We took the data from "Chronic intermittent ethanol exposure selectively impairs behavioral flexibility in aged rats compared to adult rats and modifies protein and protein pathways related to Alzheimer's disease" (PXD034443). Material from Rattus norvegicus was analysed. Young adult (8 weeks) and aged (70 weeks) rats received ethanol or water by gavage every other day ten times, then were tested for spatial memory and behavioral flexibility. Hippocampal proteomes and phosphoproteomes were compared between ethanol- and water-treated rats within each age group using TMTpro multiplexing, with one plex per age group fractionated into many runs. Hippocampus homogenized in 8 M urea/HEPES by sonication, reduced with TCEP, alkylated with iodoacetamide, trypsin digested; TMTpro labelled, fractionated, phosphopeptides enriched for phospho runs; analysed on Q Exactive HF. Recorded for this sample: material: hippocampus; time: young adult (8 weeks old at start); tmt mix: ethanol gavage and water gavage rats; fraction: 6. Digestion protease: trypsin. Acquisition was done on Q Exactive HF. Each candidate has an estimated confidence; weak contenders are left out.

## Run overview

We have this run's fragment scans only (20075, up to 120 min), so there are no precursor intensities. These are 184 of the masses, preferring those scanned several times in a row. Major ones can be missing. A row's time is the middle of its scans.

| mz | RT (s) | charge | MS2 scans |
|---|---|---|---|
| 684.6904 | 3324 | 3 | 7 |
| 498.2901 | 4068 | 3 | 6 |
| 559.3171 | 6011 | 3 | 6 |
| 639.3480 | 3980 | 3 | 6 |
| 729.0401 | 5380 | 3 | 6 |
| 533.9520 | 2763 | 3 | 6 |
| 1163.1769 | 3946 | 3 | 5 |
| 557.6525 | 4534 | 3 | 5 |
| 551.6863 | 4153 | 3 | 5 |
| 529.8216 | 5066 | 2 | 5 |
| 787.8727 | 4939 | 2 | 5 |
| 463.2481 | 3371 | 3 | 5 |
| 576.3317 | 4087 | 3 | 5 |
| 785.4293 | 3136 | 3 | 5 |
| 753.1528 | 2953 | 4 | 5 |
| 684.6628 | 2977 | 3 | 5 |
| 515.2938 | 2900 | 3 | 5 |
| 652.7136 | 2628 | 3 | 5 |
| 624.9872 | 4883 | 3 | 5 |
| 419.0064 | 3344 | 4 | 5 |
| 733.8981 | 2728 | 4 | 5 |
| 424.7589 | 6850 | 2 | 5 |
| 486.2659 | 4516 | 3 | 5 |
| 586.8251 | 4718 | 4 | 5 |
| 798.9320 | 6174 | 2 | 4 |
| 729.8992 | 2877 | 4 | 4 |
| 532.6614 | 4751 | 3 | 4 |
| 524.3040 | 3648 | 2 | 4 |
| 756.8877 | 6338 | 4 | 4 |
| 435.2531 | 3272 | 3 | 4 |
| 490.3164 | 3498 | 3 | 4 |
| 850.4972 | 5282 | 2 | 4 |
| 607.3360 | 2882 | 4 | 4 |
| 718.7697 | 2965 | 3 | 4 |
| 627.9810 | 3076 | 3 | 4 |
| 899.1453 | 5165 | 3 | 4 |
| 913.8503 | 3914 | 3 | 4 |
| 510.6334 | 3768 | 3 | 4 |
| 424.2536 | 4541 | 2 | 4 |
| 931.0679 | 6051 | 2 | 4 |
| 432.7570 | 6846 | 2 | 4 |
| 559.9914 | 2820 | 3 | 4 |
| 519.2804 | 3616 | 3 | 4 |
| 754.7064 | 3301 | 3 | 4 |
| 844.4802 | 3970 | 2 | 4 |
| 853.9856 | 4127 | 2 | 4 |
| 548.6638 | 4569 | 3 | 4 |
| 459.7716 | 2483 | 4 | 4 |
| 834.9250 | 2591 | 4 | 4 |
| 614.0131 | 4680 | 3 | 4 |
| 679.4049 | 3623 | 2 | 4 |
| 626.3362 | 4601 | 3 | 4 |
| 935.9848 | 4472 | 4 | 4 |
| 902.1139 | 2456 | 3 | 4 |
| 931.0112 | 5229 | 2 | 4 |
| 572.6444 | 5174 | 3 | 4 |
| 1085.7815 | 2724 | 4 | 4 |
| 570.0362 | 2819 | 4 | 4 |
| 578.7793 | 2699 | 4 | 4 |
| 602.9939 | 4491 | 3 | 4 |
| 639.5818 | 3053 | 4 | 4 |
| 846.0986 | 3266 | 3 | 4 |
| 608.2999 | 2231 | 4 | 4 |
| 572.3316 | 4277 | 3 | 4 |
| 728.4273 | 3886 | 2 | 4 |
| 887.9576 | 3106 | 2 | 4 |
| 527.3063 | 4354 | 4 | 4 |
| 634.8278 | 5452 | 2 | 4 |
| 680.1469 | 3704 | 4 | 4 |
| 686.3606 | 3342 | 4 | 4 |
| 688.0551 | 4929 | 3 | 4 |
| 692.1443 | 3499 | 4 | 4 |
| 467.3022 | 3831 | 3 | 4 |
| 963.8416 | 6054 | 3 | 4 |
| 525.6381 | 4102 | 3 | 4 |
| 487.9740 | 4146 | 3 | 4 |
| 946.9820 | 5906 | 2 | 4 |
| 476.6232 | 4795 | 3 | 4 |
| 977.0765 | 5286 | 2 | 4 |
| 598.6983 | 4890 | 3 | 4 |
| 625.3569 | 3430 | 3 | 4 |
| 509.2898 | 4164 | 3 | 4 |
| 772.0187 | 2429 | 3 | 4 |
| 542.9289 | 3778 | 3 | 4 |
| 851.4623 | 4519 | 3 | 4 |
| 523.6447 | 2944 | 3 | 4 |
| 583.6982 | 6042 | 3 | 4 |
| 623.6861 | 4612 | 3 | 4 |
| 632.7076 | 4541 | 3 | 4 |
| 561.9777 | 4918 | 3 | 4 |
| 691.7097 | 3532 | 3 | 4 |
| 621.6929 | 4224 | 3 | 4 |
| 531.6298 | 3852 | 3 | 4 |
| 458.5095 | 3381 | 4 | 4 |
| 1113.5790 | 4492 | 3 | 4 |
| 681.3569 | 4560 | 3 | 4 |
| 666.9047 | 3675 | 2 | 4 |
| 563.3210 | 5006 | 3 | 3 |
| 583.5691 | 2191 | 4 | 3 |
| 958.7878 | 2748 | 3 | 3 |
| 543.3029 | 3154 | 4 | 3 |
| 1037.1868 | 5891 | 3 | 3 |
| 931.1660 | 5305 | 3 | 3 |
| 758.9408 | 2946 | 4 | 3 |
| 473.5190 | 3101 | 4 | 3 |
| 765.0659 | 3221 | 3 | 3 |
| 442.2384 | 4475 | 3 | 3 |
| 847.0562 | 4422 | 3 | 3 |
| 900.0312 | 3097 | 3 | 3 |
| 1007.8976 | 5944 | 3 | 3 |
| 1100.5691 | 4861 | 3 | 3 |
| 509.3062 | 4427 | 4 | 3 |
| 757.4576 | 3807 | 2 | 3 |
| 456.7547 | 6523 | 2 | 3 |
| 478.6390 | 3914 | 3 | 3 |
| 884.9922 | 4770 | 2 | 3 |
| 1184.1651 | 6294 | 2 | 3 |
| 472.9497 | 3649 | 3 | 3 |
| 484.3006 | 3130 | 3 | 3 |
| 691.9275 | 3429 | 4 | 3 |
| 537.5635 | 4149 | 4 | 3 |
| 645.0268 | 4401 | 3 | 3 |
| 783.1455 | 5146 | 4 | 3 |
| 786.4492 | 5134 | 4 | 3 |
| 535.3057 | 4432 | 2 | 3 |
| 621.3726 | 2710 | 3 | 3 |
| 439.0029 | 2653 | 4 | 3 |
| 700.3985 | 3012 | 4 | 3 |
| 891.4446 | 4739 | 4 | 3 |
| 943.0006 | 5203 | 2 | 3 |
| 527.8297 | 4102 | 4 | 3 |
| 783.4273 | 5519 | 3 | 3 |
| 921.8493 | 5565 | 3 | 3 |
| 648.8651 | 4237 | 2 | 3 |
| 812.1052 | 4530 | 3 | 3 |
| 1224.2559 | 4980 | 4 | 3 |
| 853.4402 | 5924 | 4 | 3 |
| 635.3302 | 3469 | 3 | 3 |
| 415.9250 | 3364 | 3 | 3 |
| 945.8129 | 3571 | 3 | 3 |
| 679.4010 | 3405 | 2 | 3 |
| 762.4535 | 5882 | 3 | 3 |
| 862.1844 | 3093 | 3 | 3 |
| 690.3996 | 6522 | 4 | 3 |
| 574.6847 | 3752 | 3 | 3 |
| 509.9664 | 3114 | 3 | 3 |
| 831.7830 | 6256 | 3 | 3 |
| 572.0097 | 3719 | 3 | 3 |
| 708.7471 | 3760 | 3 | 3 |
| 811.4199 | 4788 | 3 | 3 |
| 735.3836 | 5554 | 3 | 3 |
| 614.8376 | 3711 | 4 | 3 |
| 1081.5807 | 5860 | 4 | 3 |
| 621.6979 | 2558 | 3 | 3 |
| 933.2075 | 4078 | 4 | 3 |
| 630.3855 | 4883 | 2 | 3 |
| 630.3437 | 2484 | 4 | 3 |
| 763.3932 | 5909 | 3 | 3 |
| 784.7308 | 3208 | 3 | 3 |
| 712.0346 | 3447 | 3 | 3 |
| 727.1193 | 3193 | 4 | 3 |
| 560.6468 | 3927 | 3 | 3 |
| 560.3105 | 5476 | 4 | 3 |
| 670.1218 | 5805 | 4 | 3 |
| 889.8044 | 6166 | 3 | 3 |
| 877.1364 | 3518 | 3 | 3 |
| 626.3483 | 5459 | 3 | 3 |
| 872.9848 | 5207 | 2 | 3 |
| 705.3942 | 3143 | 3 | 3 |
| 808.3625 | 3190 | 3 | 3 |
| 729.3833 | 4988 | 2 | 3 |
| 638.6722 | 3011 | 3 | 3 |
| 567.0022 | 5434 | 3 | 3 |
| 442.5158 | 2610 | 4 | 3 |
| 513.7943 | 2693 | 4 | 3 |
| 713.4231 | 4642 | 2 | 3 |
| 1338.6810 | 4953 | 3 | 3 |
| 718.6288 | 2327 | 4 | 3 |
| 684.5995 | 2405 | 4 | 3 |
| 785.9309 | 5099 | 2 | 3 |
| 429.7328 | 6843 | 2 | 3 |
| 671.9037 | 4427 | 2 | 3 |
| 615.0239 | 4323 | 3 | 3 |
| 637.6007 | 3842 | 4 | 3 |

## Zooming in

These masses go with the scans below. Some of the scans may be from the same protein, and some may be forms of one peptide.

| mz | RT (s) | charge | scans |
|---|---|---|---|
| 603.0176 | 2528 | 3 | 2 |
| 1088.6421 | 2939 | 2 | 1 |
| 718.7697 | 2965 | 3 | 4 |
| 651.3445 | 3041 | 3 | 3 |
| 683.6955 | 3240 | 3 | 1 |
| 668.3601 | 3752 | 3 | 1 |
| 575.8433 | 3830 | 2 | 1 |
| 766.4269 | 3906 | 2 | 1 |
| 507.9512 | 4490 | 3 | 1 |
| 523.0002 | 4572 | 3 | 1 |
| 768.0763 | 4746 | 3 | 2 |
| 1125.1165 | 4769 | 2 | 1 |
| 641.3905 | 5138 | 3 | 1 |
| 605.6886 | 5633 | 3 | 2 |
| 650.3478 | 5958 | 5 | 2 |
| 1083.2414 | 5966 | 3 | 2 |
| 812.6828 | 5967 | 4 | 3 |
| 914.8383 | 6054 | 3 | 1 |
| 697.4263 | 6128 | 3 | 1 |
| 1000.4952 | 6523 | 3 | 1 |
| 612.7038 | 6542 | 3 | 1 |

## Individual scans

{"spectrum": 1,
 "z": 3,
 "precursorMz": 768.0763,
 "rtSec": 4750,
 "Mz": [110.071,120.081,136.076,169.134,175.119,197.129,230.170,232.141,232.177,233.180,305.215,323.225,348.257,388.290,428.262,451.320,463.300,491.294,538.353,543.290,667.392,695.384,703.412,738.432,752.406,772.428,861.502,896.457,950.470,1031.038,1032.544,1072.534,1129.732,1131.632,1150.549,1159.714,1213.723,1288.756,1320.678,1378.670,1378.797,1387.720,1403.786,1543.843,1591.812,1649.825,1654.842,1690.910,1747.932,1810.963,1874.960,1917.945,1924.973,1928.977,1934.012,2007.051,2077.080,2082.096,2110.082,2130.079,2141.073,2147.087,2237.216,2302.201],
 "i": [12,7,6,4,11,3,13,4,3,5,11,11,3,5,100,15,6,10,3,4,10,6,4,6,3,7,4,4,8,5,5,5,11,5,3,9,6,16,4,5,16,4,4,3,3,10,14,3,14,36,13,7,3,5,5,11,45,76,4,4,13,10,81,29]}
Annotation:
175.119 y1
232.141 y2
428.262 y4
543.290 y5
1159.714 y8
1288.756 y9
1403.786 y10
491.294 b1
695.384 b3
752.406 b4
1874.960 b11
1543.843 y12-64
1690.910 y13-64
1747.932 y14-64
950.470 b6-64
1150.549 b8-64
1810.963 b11-64
2110.082 b14-18
463.300 a1
667.392 a3
120.081 immonium F
305.215 tag ion
Candidate: [+304.2071]-WGFGM[+15.9949]DEALK[+304.2071]DPVGR
ID confidence: high, 99%
Also possible: n/a
Protein: Regulator of G-protein signaling 7 (Rgs7, P49803)

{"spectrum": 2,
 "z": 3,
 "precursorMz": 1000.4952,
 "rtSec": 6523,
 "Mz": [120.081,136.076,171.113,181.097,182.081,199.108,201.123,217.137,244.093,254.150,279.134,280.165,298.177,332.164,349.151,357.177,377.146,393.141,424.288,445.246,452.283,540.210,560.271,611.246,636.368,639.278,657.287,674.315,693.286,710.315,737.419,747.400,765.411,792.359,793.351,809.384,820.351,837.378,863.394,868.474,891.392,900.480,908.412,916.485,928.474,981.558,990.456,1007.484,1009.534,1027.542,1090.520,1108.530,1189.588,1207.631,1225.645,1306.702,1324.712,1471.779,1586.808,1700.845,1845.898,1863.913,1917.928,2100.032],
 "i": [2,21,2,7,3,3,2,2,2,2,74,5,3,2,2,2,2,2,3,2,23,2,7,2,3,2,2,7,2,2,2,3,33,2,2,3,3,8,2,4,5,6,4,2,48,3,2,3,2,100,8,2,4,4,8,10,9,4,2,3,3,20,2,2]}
Annotation:
182.081 y1
279.134 y2
452.283 b1
636.368 b3
765.411 b4
928.474 b5
1027.542 b6
1225.645 b8
1324.712 b9
1471.779 b10
1586.808 b11
1700.845 b12
1863.913 b13
747.400 b4-18
1009.534 b6-18
1207.631 b8-18
1306.702 b9-18
1845.898 b13-18
1917.928 b14-17
424.288 a1
737.419 a4
900.480 a5
171.113 internal AV
181.097 internal PT-18
199.108 internal PT
201.123 internal TV
244.093 internal GGE
280.165 internal VPT-18
298.177 internal VPT
332.164 internal TVM
349.151 internal NYA
357.177 internal IGGE
377.146 internal FDN
393.141 internal DNY
445.246 internal PTVF
540.210 internal FDNY
560.271 internal PTVFD
674.315 internal PTVFDN
120.081 immonium F
136.076 immonium Y
Candidate: [+304.2071]-FPSEYVPTVFDNYAVTVMIGGEPY
ID confidence: high, 99%
Also possible: n/a
Protein: Cell division control protein 42 homolog (Cdc42, Q8CFN2)

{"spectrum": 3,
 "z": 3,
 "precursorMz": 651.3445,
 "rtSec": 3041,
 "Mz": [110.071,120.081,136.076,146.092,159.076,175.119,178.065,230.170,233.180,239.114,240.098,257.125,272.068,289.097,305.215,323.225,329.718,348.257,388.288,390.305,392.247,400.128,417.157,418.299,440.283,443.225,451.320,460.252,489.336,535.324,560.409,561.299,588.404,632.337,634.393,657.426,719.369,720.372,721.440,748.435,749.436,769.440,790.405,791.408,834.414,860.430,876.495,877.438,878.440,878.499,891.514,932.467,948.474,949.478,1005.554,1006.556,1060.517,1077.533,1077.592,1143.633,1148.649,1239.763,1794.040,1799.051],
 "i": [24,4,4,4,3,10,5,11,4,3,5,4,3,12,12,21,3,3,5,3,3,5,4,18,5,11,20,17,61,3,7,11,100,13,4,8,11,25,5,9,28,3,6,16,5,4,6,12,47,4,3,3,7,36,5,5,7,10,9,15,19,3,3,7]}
Annotation:
175.119 y1
460.252 y4
561.299 y5
632.337 y6
719.369 y7
790.405 y8
877.438 y9
948.474 y10
418.299 b1
489.336 b2
588.404 b3
748.435 b4
876.495 b5
443.225 y4-17
390.305 a1
560.409 a3
159.076 internal AS
257.125 internal QQ
289.097 internal C[+57.0215]Q
417.157 internal C[+57.0215]QQ
305.215 tag ion
Candidate: [+304.2071]-LAVC[+57.0215]QQASASATPTSR
ID confidence: high, 99%
Also possible: n/a
Protein: Mitochondrial glutamate carrier 2 (Slc25a18, Q505J6)

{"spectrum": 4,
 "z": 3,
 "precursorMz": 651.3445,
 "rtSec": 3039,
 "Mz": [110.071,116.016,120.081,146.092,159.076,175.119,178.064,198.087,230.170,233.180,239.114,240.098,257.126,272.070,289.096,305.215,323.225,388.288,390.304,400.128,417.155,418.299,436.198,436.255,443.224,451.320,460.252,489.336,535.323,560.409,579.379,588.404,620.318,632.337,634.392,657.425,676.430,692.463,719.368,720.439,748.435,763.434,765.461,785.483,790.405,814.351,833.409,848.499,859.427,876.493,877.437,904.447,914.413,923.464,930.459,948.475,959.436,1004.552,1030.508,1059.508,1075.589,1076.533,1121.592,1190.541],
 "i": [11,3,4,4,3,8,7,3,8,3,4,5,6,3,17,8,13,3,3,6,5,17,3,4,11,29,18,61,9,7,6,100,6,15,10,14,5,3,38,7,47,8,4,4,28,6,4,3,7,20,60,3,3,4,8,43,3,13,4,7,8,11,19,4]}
Same precursor as scan 3 and at about the same time. Shared peaks include scan 3's b5, y1, y4, y6, y7, y8, y9 and y10.
Annotation:
175.119 y1
460.252 y4
632.337 y6
719.368 y7
790.405 y8
877.437 y9
948.475 y10
1076.533 y11
418.299 b1
489.336 b2
588.404 b3
748.435 b4
876.493 b5
1004.552 b6
1075.589 b7
443.224 y4-17
859.427 y9-18
930.459 y10-18
1059.508 y11-17
390.304 a1
560.409 a3
720.439 a4
848.499 a5
159.076 internal AS
257.126 internal QQ
289.096 internal C[+57.0215]Q
417.155 internal C[+57.0215]QQ
305.215 tag ion
Candidate: [+304.2071]-LAVC[+57.0215]QQASASATPTSR
ID confidence: high, 99%
Also possible: n/a
Protein: Mitochondrial glutamate carrier 2 (Slc25a18, Q505J6)

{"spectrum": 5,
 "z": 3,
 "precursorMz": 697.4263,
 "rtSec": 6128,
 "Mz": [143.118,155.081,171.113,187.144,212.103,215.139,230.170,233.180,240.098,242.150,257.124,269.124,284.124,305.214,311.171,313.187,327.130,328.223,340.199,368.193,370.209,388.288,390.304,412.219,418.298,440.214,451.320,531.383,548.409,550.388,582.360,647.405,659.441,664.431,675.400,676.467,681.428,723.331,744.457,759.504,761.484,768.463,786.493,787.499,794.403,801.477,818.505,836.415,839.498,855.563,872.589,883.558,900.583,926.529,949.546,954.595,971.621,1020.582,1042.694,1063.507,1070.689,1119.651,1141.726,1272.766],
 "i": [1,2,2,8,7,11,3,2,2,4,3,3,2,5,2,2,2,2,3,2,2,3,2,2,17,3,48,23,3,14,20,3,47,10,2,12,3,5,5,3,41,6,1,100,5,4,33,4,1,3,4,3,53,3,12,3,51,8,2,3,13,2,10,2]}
Annotation:
451.320 y1
550.388 y2
664.431 y3
761.484 y4
818.505 y5
949.546 y6
1020.582 y7
1119.651 y8
418.298 b1
531.383 b2
659.441 b3
787.499 b4
900.583 b5
971.621 b6
1070.689 b7
1141.726 b8
1272.766 b9
647.405 y3-17
744.457 y4-17
801.477 y5-17
883.558 b5-17
954.595 b6-17
390.304 a1
759.504 a4
872.589 a5
1042.694 a7
143.118 internal AV-28
155.081 internal GP
171.113 internal AV
212.103 internal PN
242.150 internal LQ
257.124 internal QQ
269.124 internal GPN
311.171 internal PNV
313.187 internal QLA
368.193 internal GPNV
370.209 internal LQQ
305.214 tag ion
Candidate: [+304.2071]-ILQQLAVAMGPNVK[+304.2071]
ID confidence: high, 99%
Also possible: n/a
Protein: Cytoskeleton-associated protein 5 (Ckap5, A0A8I6ALB1)

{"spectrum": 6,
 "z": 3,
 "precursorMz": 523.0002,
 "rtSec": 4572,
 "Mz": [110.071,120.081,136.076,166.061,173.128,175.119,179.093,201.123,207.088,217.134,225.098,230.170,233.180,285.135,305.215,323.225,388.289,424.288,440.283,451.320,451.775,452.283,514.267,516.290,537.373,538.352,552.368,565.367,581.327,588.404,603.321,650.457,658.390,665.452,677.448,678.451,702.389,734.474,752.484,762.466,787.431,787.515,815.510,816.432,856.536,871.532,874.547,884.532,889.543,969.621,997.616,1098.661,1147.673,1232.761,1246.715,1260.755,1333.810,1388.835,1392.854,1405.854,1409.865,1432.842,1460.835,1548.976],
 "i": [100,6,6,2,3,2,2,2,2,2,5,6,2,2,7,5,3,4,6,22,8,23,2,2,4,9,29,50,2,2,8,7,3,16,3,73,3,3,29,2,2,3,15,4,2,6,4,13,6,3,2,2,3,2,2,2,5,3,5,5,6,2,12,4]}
Annotation:
451.320 y1
552.368 y2
665.452 y3
752.484 y4
889.543 y5
452.283 b1
565.367 b2
678.451 b3
815.510 b4
451.775 b5^2
734.474 y4-18
871.532 y5-18
884.532 b5-18
997.616 b6-18
1098.661 b7-18
424.288 a1
537.373 a2
650.457 a3
787.515 a4
173.128 internal SL-28
201.123 internal SL
207.088 internal HS-18
225.098 internal HS
110.071 immonium H
120.081 immonium F
305.215 tag ion
Candidate: [+304.2071]-FLLHSLTK[+304.2071]
ID confidence: high, 99%
Also possible: n/a
Protein: Intraflagellar transport protein 122 homolog (Ift122, A0ABK0LHF1)

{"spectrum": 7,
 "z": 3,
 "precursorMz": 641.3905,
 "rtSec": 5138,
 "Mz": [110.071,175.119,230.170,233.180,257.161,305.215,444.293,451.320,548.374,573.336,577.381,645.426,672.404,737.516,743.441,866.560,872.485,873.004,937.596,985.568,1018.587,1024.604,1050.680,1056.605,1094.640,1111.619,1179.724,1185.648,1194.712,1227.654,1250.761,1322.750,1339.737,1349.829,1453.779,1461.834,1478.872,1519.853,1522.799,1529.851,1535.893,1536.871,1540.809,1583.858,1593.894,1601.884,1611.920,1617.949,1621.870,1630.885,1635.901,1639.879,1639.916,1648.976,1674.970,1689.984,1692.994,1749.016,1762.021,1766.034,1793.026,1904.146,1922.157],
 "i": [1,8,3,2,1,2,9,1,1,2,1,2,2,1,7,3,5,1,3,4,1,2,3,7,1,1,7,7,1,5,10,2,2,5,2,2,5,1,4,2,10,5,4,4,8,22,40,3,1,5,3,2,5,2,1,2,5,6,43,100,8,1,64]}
Annotation:
175.119 y1
444.293 y4
573.336 y5
672.404 y6
743.441 y7
872.485 y8
985.568 y9
1056.605 y10
1185.648 y11
737.516 b1
866.560 b2
937.596 b3
1050.680 b4
1179.724 b5
1250.761 b6
1349.829 b7
1478.872 b8
1535.893 b9
1648.976 b10
257.161 y2-17
1461.834 b8-17
1922.157 prec
305.215 tag ion
Candidate: [+304.2071]-K[+304.2071]EALEAVEGLVR
ID confidence: high, 99%
Also possible: n/a
Protein: Cytoskeleton-associated protein 5 (Ckap5, A0A8I6ALB1)

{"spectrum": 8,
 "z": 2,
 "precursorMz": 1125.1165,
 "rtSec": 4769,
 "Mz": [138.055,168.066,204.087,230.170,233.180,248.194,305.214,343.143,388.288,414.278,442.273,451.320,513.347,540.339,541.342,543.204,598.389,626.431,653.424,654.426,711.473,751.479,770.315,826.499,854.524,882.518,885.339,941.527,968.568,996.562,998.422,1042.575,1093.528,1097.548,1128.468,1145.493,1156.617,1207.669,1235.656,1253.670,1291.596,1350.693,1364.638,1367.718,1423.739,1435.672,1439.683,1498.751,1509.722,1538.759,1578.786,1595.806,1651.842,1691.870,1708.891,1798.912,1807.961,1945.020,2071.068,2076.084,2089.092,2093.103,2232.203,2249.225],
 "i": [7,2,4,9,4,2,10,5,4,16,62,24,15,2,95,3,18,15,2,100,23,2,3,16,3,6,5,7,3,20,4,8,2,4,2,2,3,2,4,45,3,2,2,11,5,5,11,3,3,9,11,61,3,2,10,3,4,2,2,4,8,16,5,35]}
Annotation:
451.320 y1
598.389 y2
711.473 y3
826.499 y4
941.527 y5
1042.575 y6
1156.617 y7
1253.670 y8
1367.718 y9
1498.751 y10
1595.806 y11
1708.891 y12
1807.961 y13
442.273 b1
541.342 b2
654.426 b3
751.479 b4
882.518 b5
996.562 b6
1207.669 b8
1423.739 b10
1538.759 b11
1651.842 b12
1798.912 b13
1235.656 y8-18
1350.693 y9-17
1578.786 y11-17
1691.870 y12-17
414.278 a1
513.347 a2
626.431 a3
854.524 a5
968.568 a6
2249.225 prec
343.143 internal PMN
543.204 internal PNTDD
305.214 tag ion
Candidate: [+304.2071]-HVIPMNPNTDDLFK[+304.2071]
ID confidence: high, 99%
Also possible: n/a
Protein: Plastin-3 (Pls3, Q63598)

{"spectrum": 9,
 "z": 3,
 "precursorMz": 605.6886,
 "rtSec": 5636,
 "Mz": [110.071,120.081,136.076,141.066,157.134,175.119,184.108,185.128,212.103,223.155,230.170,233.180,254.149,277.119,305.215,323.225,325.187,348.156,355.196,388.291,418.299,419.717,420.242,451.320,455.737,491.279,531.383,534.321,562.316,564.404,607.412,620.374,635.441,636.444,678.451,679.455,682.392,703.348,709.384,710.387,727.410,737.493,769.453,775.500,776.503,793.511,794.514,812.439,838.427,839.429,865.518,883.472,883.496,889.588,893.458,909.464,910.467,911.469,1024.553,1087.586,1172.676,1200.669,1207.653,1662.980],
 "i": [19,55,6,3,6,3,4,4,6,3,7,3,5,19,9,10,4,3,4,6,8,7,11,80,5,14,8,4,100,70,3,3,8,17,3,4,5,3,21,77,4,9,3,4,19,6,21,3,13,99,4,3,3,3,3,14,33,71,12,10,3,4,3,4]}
Annotation:
451.320 y1
564.404 y2
635.441 y3
793.511 y5
420.242 b1
491.279 b2
562.316 b3
709.384 b4
838.427 b5
909.464 b6
775.500 y5-18
534.321 a3
157.134 internal AL-28
185.128 internal AL
277.119 internal FE
348.156 internal AFE
120.081 immonium F
305.215 tag ion
Candidate: [+304.2071]-DAAFEALGTALK[+304.2071]
ID confidence: high, 99%
Also possible: n/a
Protein: Cytoskeleton-associated protein 5 (Ckap5, A0A8I6ALB1)

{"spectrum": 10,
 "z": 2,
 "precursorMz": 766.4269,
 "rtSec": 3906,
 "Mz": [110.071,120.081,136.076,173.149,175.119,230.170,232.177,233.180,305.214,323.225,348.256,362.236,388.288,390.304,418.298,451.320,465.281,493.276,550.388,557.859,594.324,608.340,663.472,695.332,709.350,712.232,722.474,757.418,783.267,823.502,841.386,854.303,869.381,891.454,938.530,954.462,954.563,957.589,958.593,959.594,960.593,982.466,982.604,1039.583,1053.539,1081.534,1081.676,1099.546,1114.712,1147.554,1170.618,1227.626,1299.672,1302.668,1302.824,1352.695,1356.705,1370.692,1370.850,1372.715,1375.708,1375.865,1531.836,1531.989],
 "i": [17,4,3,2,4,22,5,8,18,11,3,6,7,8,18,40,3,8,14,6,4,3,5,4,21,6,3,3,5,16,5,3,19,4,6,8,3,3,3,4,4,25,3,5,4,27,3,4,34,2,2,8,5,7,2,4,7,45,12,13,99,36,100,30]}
Annotation:
451.320 y1
550.388 y2
663.472 y3
823.502 y4
938.530 y5
1039.583 y6
1170.618 y7
362.236 b1
493.276 b2
594.324 b3
709.350 b4
869.381 b5
982.466 b6
1081.534 b7
465.281 a2
841.386 a5
1053.539 a7
757.418 prec-18^2
305.214 tag ion
Candidate: [+304.2071]-GMTDC[+57.0215]LVK[+304.2071]
ID confidence: high, 99%
Also possible: n/a
Protein: Mitochondrial glutamate carrier 2 (Slc25a18, Q505J6)

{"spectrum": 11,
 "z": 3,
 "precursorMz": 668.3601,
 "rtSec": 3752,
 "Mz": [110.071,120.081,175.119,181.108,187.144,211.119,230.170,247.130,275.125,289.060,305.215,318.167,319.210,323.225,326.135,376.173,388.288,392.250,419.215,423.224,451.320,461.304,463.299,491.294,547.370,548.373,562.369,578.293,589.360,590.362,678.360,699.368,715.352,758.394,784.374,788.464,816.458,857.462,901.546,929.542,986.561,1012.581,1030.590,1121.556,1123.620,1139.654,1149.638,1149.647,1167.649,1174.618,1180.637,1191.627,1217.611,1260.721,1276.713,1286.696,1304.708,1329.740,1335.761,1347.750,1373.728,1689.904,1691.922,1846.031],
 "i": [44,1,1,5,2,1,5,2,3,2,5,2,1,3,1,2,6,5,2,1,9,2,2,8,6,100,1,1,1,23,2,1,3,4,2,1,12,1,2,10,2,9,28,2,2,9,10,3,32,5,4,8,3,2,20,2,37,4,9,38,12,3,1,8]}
Annotation:
451.320 y1
548.373 y2
699.368 y3
491.294 b1
590.362 b2
816.458 b4
929.542 b5
1030.590 b6
1167.649 b7
1304.708 b8
1012.581 b6-18
1149.638 b7-18
1286.696 b8-18
463.299 a1
562.369 a2
788.464 a4
901.546 a5
1139.654 a7
1276.713 a8
247.130 internal HH-28
275.125 internal HH
289.060 internal HC[+47.9847]
376.173 internal THH
578.293 internal PEITH
715.352 internal PEITHH
110.071 immonium H
305.215 tag ion
Candidate: [+304.2071]-WVPEITHHC[+47.9847]PK[+304.2071]
ID confidence: fairly high, 90%
Also possible: n/a
Protein: Cell division control protein 42 homolog (Cdc42, Q8CFN2)

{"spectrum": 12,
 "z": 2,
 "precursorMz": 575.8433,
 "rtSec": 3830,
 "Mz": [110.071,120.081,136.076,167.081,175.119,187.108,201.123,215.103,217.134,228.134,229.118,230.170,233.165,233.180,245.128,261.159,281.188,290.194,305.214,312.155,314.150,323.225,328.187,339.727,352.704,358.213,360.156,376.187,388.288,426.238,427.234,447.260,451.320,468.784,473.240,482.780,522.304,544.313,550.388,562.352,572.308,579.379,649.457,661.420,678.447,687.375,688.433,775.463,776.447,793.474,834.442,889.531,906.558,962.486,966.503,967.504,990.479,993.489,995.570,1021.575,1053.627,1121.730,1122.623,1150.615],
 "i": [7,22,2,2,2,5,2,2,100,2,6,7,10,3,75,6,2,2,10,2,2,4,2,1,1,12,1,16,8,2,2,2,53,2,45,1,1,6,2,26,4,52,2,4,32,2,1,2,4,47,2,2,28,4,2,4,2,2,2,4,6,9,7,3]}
Annotation:
451.320 y1
579.379 y2
312.155 b3
572.308 b5
562.352 y2-17
544.313 a5
120.081 immonium F
305.214 tag ion
Candidate: [+42.0106]-APTLFQK[+304.2071]
ID confidence: fairly high, 90%
Also possible: n/a
Protein: Folliculin interacting protein 1 (Fnip1, A0A8I6A2V5)

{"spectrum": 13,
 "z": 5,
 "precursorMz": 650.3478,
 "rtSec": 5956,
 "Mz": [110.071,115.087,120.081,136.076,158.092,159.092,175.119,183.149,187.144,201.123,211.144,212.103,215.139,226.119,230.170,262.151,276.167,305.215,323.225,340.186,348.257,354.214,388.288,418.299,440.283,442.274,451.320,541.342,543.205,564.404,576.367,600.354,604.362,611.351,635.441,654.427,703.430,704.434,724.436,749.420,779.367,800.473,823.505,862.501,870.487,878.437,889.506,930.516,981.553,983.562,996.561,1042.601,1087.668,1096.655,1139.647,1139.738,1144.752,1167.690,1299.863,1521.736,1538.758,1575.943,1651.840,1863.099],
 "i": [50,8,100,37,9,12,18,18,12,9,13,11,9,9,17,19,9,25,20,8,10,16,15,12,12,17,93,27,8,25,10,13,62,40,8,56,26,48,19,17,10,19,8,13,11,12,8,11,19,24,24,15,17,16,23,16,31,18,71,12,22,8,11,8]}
Annotation:
451.320 y1
611.351 y2
724.436 y3
823.505 y4
442.274 b1
541.342 b2
654.427 b3
996.561 b6
1538.758 b11
1651.840 b12
1521.736 b11-17
543.205 internal PNTDD
110.071 immonium H
120.081 immonium F
305.215 tag ion
Candidate: [+304.2071]-HVIPMNPNTDDLFNAVGDGIVLC[+57.0215]K[+304.2071]
ID confidence: fairly high, 90%
Also possible: n/a
Protein: a variant or close relative of Plastin-3 (Pls3, Q63598)

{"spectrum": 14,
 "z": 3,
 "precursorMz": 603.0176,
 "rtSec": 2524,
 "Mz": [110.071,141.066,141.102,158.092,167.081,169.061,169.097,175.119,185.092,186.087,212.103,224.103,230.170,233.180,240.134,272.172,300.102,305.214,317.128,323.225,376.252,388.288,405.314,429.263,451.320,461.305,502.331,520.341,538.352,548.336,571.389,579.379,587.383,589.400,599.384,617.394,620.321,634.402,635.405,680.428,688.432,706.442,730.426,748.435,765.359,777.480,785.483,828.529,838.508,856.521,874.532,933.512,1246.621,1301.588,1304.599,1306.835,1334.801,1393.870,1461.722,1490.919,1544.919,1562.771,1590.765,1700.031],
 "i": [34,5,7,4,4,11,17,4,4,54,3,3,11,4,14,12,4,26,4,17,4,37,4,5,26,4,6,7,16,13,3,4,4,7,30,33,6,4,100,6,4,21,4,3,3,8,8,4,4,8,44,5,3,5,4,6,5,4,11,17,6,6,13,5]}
Annotation:
451.320 y1
538.352 y2
635.405 y3
706.442 y4
777.480 y5
874.532 y6
1306.835 y7
1393.870 y8
1490.919 y9
186.087 b2
317.128 b3
933.512 b6
520.341 y2-18
617.394 y3-18
688.432 y4-18
856.521 y6-18
169.061 b2-17
300.102 b3-17
158.092 a2
141.102 internal PA-28
167.081 internal PS-18
169.097 internal PA
185.092 internal PS
240.134 internal PAA
748.435 internal MPSK[+304.2071]
785.483 internal PSK[+304.2071]PA
305.214 tag ion
Candidate: ANMPSK[+304.2071]PAAPSK[+304.2071]
ID confidence: high, 99%
Also possible: n/a
Protein: Cytoskeleton-associated protein 5 (Ckap5, A0A8I6ALB1)

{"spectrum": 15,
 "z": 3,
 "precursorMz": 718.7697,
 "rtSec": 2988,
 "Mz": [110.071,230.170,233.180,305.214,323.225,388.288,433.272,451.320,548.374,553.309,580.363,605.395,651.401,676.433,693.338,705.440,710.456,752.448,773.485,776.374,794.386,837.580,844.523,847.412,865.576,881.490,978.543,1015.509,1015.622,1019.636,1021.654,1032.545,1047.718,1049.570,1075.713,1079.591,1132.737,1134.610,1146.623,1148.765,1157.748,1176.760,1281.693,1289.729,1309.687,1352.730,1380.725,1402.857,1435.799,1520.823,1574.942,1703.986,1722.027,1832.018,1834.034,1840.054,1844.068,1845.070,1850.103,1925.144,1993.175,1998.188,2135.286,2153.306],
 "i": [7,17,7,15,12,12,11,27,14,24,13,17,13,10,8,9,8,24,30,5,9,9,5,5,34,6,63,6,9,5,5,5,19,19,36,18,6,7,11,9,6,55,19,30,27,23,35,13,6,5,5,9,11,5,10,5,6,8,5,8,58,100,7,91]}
Annotation:
451.320 y1
580.363 y2
651.401 y3
752.448 y4
881.490 y5
978.543 y6
1079.591 y7
1289.729 y9
1722.027 y10
433.272 b1
865.576 b2
1075.713 b4
1176.760 b5
1402.857 b7
1574.942 b9
1703.986 b10
837.580 a2
1047.718 a4
1148.765 a5
305.214 tag ion
Candidate: [+304.2071]-QK[+304.2071]PITPETAEK[+304.2071]
ID confidence: high, 99%
Also possible: n/a
Protein: Cell division control protein 42 homolog (Cdc42, Q8CFN2)
Probable co-eluting peptide: [+304.2071]-YRPEAQPYAPAGPK[+304.2071] (3+, m/z 718.40): y2 548.374, y3 605.395, y4 676.433, y5 773.485, y6 844.523, b6 1049.570, b7 1146.623, b8 1309.687, b9 1380.725

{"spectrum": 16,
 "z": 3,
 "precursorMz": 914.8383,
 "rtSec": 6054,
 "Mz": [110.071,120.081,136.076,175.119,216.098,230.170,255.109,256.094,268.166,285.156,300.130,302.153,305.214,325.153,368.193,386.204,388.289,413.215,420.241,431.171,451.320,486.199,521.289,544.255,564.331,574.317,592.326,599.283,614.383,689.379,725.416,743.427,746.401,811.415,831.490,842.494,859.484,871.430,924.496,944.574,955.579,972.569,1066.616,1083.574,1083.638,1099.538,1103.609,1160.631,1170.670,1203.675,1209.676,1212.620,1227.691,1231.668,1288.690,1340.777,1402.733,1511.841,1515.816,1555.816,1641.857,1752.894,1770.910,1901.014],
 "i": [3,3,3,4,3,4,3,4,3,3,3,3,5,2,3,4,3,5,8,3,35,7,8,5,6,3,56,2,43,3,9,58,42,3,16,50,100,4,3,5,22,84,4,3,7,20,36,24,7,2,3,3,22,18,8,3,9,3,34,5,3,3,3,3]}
Annotation:
451.320 y1
614.383 y2
743.427 y3
842.494 y4
955.579 y5
1083.638 y6
1170.670 y7
1227.691 y8
1340.777 y9
1511.841 y11
420.241 b1
521.289 b2
592.326 b3
689.379 b4
746.401 b5
859.484 b6
972.569 b7
1103.609 b8
1160.631 b9
1231.668 b10
1288.690 b11
1402.733 b12
1515.816 b13
1901.014 b17
725.416 y3-18
1066.616 y6-17
1209.676 y8-18
574.317 b3-18
1555.816 b14-17
1641.857 b15-18
564.331 a3
831.490 a6
944.574 a7
1203.675 a10
216.098 internal SQ
268.166 internal PGL
285.156 internal GNL
300.130 internal GAGN
302.153 internal IMG
386.204 internal LGSQ
136.076 immonium Y
305.214 tag ion
Candidate: [+304.2071]-DTAPGLIMGAGNLGSQLVEYK[+304.2071]
ID confidence: high, 99%
Also possible: n/a
Protein: Sortilin-related VPS10 domain containing receptor 2 (Sorcs2, D3ZW09)

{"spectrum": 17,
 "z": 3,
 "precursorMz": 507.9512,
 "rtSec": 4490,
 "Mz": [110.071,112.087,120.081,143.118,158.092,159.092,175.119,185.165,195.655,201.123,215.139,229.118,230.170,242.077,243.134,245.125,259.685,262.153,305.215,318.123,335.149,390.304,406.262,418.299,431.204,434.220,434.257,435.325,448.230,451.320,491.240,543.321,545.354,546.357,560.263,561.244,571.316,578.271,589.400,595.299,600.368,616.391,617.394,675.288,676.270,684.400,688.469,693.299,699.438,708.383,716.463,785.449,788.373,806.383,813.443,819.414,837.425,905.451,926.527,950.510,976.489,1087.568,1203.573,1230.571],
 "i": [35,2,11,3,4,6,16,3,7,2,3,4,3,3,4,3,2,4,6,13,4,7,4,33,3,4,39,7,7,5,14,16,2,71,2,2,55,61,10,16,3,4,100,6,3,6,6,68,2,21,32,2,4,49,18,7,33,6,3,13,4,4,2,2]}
Annotation:
175.119 y1
335.149 y2
434.220 y3
491.240 y4
578.271 y5
693.299 y6
806.383 y7
905.451 y8
976.489 y9
418.299 b1
546.357 b2
617.394 b3
716.463 b4
158.092 y1-17
318.123 y2-17
560.263 y5-18
561.244 y5-17
675.288 y6-18
676.270 y6-17
788.373 y7-18
600.368 b3-17
699.438 b4-17
390.304 a1
589.400 a3
688.469 a4
201.123 internal ID-28
229.118 internal ID
112.087 immonium R-17
305.215 tag ion
Candidate: [+304.2071]-IQAVIDSGVC[+57.0215]R
ID confidence: high, 99%
Also possible: n/a
Protein: Importin subunit alpha (Kpna6, Q3KR98)
Probable co-eluting peptide: [+304.2071]-EHLELFWSR (3+, m/z 507.61): y2 262.153, y3 448.230, b2 571.316, y4 595.299, b3 684.400, y5 708.383, b4 813.443, y6 837.425, b5 926.527, y7 950.510, y8 1087.568

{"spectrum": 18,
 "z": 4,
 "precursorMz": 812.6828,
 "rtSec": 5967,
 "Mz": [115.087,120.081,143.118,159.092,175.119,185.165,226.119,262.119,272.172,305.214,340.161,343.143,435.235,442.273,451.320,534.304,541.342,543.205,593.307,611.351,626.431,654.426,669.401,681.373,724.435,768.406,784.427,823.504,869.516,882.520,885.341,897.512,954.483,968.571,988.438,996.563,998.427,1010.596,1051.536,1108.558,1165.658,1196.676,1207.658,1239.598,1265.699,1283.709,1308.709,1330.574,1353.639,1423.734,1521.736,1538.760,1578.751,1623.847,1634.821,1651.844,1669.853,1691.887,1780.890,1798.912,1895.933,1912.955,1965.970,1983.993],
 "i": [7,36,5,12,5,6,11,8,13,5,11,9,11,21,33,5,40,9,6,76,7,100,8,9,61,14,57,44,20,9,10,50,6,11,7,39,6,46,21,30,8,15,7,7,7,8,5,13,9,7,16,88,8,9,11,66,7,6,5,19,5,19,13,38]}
The same neutral mass as scan 13, in a different charge state and at about the same time. Shared peaks include scan 13's b3, b6, b11, b12, y1, y2, y3 and y4.
Annotation:
451.320 y1
611.351 y2
724.435 y3
823.504 y4
1165.658 y8
442.273 b1
541.342 b2
654.426 b3
882.520 b5
996.563 b6
1207.658 b8
1308.709 b9
1423.734 b10
1538.760 b11
1651.844 b12
1798.912 b13
1912.955 b14
1983.993 b15
1521.736 b11-17
1634.821 b12-17
1780.890 b13-18
1895.933 b14-17
1965.970 b15-18
626.431 a3
968.571 a6
1623.847 a12
262.119 internal FN
343.143 internal PMN
543.205 internal PNTDD
120.081 immonium F
305.214 tag ion
Candidate: [+304.2071]-HVIPMNPNTDDLFNAVGDGIVLC[+57.0215]K[+304.2071]
ID confidence: high, 99%
Also possible: n/a
Protein: a variant or close relative of Plastin-3 (Pls3, Q63598)

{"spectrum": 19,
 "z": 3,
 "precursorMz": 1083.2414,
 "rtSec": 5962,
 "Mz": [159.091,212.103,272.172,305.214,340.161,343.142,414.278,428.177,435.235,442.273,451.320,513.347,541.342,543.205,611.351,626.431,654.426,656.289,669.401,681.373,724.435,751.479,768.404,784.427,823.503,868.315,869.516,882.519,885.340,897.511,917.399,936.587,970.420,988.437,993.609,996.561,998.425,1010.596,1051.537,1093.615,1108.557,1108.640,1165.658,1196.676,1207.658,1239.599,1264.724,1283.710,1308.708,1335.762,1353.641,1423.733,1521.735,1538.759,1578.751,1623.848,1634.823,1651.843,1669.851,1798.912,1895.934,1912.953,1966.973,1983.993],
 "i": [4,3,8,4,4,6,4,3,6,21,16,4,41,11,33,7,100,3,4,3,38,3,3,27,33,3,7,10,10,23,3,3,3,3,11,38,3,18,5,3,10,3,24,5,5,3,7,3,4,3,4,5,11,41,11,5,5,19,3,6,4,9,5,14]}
The same neutral mass as scan 13, in a different charge state and at about the same time. The peaks in common include scan 13's b3, b6, b11, b12, y1, y2, y3 and y4.
Annotation:
451.320 y1
611.351 y2
724.435 y3
823.503 y4
936.587 y5
993.609 y6
1108.640 y7
1165.658 y8
1264.724 y9
1335.762 y10
442.273 b1
541.342 b2
654.426 b3
751.479 b4
882.519 b5
996.561 b6
1093.615 b7
1207.658 b8
1308.708 b9
1423.733 b10
1538.759 b11
1651.843 b12
1798.912 b13
1912.953 b14
1983.993 b15
1521.735 b11-17
1634.823 b12-17
1895.934 b14-17
1966.973 b15-17
414.278 a1
513.347 a2
626.431 a3
1623.848 a12
212.103 internal NP
343.142 internal PMN
428.177 internal PNTD
543.205 internal PNTDD
656.289 internal PNTDDL
305.214 tag ion
Candidate: [+304.2071]-HVIPMNPNTDDLFNAVGDGIVLC[+57.0215]K[+304.2071]
ID confidence: high, 99%
Also possible: n/a
Protein: a variant or close relative of Plastin-3 (Pls3, Q63598)

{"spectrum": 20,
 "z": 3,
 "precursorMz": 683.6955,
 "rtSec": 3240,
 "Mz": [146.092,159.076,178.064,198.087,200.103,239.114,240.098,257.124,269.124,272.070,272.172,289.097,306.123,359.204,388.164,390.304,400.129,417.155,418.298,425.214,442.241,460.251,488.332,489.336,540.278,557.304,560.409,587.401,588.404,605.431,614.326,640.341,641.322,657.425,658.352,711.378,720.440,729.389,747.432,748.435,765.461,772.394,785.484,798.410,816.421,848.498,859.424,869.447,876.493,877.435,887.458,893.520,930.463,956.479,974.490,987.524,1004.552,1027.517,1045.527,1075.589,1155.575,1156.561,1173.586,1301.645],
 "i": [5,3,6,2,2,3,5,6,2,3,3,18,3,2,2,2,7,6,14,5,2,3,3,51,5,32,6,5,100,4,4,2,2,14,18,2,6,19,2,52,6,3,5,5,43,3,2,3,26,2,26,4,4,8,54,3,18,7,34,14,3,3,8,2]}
Against scan 3, this peptide measures about 97.05 Da heavier. The peaks in common include that scan's b1, b2, b3, b4 and b5. Shifted by that mass: scan 3's y1 to 272.172 (y2 here), y4 to 557.304 (y5 here), y5 to 658.352 (y6 here), y6 to 729.389 (y7 here), y7 to 816.421 (y8 here).
Annotation:
272.172 y2
359.204 y3
460.251 y4
557.304 y5
658.352 y6
729.389 y7
816.421 y8
887.458 y9
974.490 y10
1045.527 y11
1173.586 y12
1301.645 y13
418.298 b1
489.336 b2
588.404 b3
748.435 b4
876.493 b5
1004.552 b6
1075.589 b7
442.241 y4-18
540.278 y5-17
640.341 y6-18
641.322 y6-17
711.378 y7-18
798.410 y8-18
869.447 y9-18
956.479 y10-18
1027.517 y11-18
1155.575 y12-18
1156.561 y12-17
987.524 b6-17
390.304 a1
560.409 a3
720.440 a4
848.498 a5
159.076 internal AS
200.103 internal QA
257.124 internal QQ
289.097 internal C[+57.0215]Q
388.164 internal VC[+57.0215]Q
417.155 internal C[+57.0215]QQ
Candidate: [+304.2071]-LAVC[+57.0215]QQASASATPTSRP
ID confidence: high, 99%
Also possible: n/a
Protein: Mitochondrial glutamate carrier 2 (Slc25a18, Q505J6)

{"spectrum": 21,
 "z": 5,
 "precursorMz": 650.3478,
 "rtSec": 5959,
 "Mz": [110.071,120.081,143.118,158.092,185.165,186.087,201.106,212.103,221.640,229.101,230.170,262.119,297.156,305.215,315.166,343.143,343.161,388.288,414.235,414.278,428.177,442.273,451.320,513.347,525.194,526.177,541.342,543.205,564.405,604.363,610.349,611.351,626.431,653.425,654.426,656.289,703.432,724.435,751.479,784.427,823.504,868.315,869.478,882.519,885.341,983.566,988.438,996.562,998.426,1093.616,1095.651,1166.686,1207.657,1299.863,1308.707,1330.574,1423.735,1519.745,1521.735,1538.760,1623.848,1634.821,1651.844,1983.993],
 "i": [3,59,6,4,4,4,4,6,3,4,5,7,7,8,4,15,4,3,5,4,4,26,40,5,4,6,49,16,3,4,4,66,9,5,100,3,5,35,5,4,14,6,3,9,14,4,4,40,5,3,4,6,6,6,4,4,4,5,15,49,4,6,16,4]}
Same precursor as scan 13 and at about the same time. The peaks in common include that scan's b3, b6, b11, b12, y1, y2, y3 and y4.
Annotation:
451.320 y1
611.351 y2
724.435 y3
823.504 y4
442.273 b1
221.640 b1^2
541.342 b2
654.426 b3
751.479 b4
882.519 b5
996.562 b6
1093.616 b7
1207.657 b8
1308.707 b9
1423.735 b10
1538.760 b11
1651.844 b12
1983.993 b15
1521.735 b11-17
1634.821 b12-17
414.278 a1
513.347 a2
626.431 a3
1623.848 a12
158.092 internal NA-28
186.087 internal NA
201.106 internal PM-28
212.103 internal NP
229.101 internal PM
262.119 internal FN
343.143 internal PMN
343.161 internal AVGD
428.177 internal PNTD
543.205 internal PNTDD
656.289 internal PNTDDL
110.071 immonium H
120.081 immonium F
305.215 tag ion
Candidate: [+304.2071]-HVIPMNPNTDDLFNAVGDGIVLC[+57.0215]K[+304.2071]
ID confidence: high, 99%
Also possible: n/a
Protein: a variant or close relative of Plastin-3 (Pls3, Q63598)

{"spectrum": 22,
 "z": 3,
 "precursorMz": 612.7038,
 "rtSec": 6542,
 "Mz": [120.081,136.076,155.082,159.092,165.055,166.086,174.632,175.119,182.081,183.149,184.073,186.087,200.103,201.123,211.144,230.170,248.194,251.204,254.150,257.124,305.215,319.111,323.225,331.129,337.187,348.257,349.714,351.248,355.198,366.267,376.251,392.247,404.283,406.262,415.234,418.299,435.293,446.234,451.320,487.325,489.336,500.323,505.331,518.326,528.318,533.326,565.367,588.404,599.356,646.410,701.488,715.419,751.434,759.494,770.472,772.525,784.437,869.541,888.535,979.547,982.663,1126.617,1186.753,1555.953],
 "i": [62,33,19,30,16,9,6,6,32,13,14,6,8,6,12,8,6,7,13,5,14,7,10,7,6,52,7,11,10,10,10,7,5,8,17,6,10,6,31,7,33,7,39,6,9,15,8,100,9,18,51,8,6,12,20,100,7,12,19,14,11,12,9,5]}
Annotation:
182.081 y1
376.251 b1
489.336 b2
588.404 b3
701.488 b4
772.525 b5
982.663 b7
1186.753 b9
1555.953 b13
348.257 a1
183.149 internal PL-28
186.087 internal QG
200.103 internal AQ
211.144 internal PL
257.124 internal AQG
415.234 internal PLFG
528.318 internal PLFGI
599.356 internal PLFGIA
120.081 immonium F
136.076 immonium Y
305.215 tag ion
Candidate: [+304.2071]-ALVIAPLFGIAQGVY
ID confidence: high, 99%
Also possible: n/a
Protein: Mitochondrial glutamate carrier 2 (Slc25a18, Q505J6)

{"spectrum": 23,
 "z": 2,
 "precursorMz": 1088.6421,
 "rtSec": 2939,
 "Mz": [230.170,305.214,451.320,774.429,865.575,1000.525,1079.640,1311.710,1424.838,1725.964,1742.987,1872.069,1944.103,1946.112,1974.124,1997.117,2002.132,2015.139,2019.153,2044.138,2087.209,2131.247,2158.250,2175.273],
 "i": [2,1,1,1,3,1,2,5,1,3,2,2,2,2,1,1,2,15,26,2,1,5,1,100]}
Annotation:
451.320 y1
1000.525 y6
1311.710 y9
865.575 b2
1424.838 b7
1725.964 b10
1079.640 prec-18^2
305.214 tag ion
Candidate: [+304.2071]-QK[+304.2071]PITPETAEK[+304.2071] with a sodium ion in place of a proton (+21.982 Da) (unlocalised)
ID confidence: low, 40%
Also possible: n/a
Protein: Cell division control protein 42 homolog (Cdc42, Q8CFN2), if the peptide is right

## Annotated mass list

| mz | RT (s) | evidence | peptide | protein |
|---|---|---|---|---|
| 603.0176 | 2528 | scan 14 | ANMPSK[+304.2071]PAAPSK[+304.2071] | Ckap5 |
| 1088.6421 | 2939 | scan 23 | [+304.2071]-QK[+304.2071]PITPETAEK[+304.2071] with a sodium ion in place of a proton (+21.982 Da); the site is not settled (only a guess) | Cdc42, if the peptide is right |
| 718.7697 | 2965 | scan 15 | [+304.2071]-QK[+304.2071]PITPETAEK[+304.2071] | Cdc42 |
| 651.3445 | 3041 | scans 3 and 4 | [+304.2071]-LAVC[+57.0215]QQASASATPTSR | Slc25a18 |
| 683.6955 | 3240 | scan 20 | [+304.2071]-LAVC[+57.0215]QQASASATPTSRP | Slc25a18 |
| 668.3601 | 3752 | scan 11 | [+304.2071]-WVPEITHHC[+47.9847]PK[+304.2071] | Cdc42 |
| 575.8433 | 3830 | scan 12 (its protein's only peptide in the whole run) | [+42.0106]-APTLFQK[+304.2071] | Fnip1 (rests on one peptide) |
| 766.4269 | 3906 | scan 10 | [+304.2071]-GMTDC[+57.0215]LVK[+304.2071] | Slc25a18 |
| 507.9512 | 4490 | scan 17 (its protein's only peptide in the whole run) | [+304.2071]-IQAVIDSGVC[+57.0215]R | Kpna6 (rests on one peptide) |
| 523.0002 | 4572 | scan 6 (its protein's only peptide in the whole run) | [+304.2071]-FLLHSLTK[+304.2071] | Ift122 (rests on one peptide) |
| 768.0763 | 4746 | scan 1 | [+304.2071]-WGFGM[+15.9949]DEALK[+304.2071]DPVGR | Rgs7 |
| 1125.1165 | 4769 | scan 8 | [+304.2071]-HVIPMNPNTDDLFK[+304.2071] | Pls3 |
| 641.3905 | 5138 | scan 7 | [+304.2071]-K[+304.2071]EALEAVEGLVR | Ckap5 |
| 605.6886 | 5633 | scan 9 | [+304.2071]-DAAFEALGTALK[+304.2071] | Ckap5 |
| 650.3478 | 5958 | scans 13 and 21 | [+304.2071]-HVIPMNPNTDDLFNAVGDGIVLC[+57.0215]K[+304.2071] | a variant or close relative of Pls3 |
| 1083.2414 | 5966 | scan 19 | [+304.2071]-HVIPMNPNTDDLFNAVGDGIVLC[+57.0215]K[+304.2071] | a variant or close relative of Pls3 |
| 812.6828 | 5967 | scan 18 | [+304.2071]-HVIPMNPNTDDLFNAVGDGIVLC[+57.0215]K[+304.2071] | a variant or close relative of Pls3 |
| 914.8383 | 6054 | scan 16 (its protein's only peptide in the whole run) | [+304.2071]-DTAPGLIMGAGNLGSQLVEYK[+304.2071] | Sorcs2 (rests on one peptide) |
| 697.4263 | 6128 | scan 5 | [+304.2071]-ILQQLAVAMGPNVK[+304.2071] | Ckap5 |
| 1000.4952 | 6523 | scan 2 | [+304.2071]-FPSEYVPTVFDNYAVTVMIGGEPY | Cdc42 |
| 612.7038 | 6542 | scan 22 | [+304.2071]-ALVIAPLFGIAQGVY | Slc25a18 |

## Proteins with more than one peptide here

- Scans 2, 11 and 15: 3 peptides of Cell division control protein 42 homolog (Cdc42, Q8CFN2). These scans cover residues 28-51, 97-107 and 134-144 of its 191 residues. Scan 23 may belong here too.
- Scans 3, 4, 10, 20 and 22: 4 peptides of Mitochondrial glutamate carrier 2 (Slc25a18, Q505J6). These scans cover residues 52-59, 141-157 and 293-307 of its 320 residues.
- Scans 5, 7, 9 and 14: 4 peptides of Cytoskeleton-associated protein 5 (Ckap5, A0A8I6ALB1). These scans cover residues 297-308, 457-468, 923-936 and 1078-1089 of its 2040 residues.
- Scans 8, 13, 18, 19 and 21: 2 peptides of Plastin-3 (Pls3, Q63598) or of its close relatives.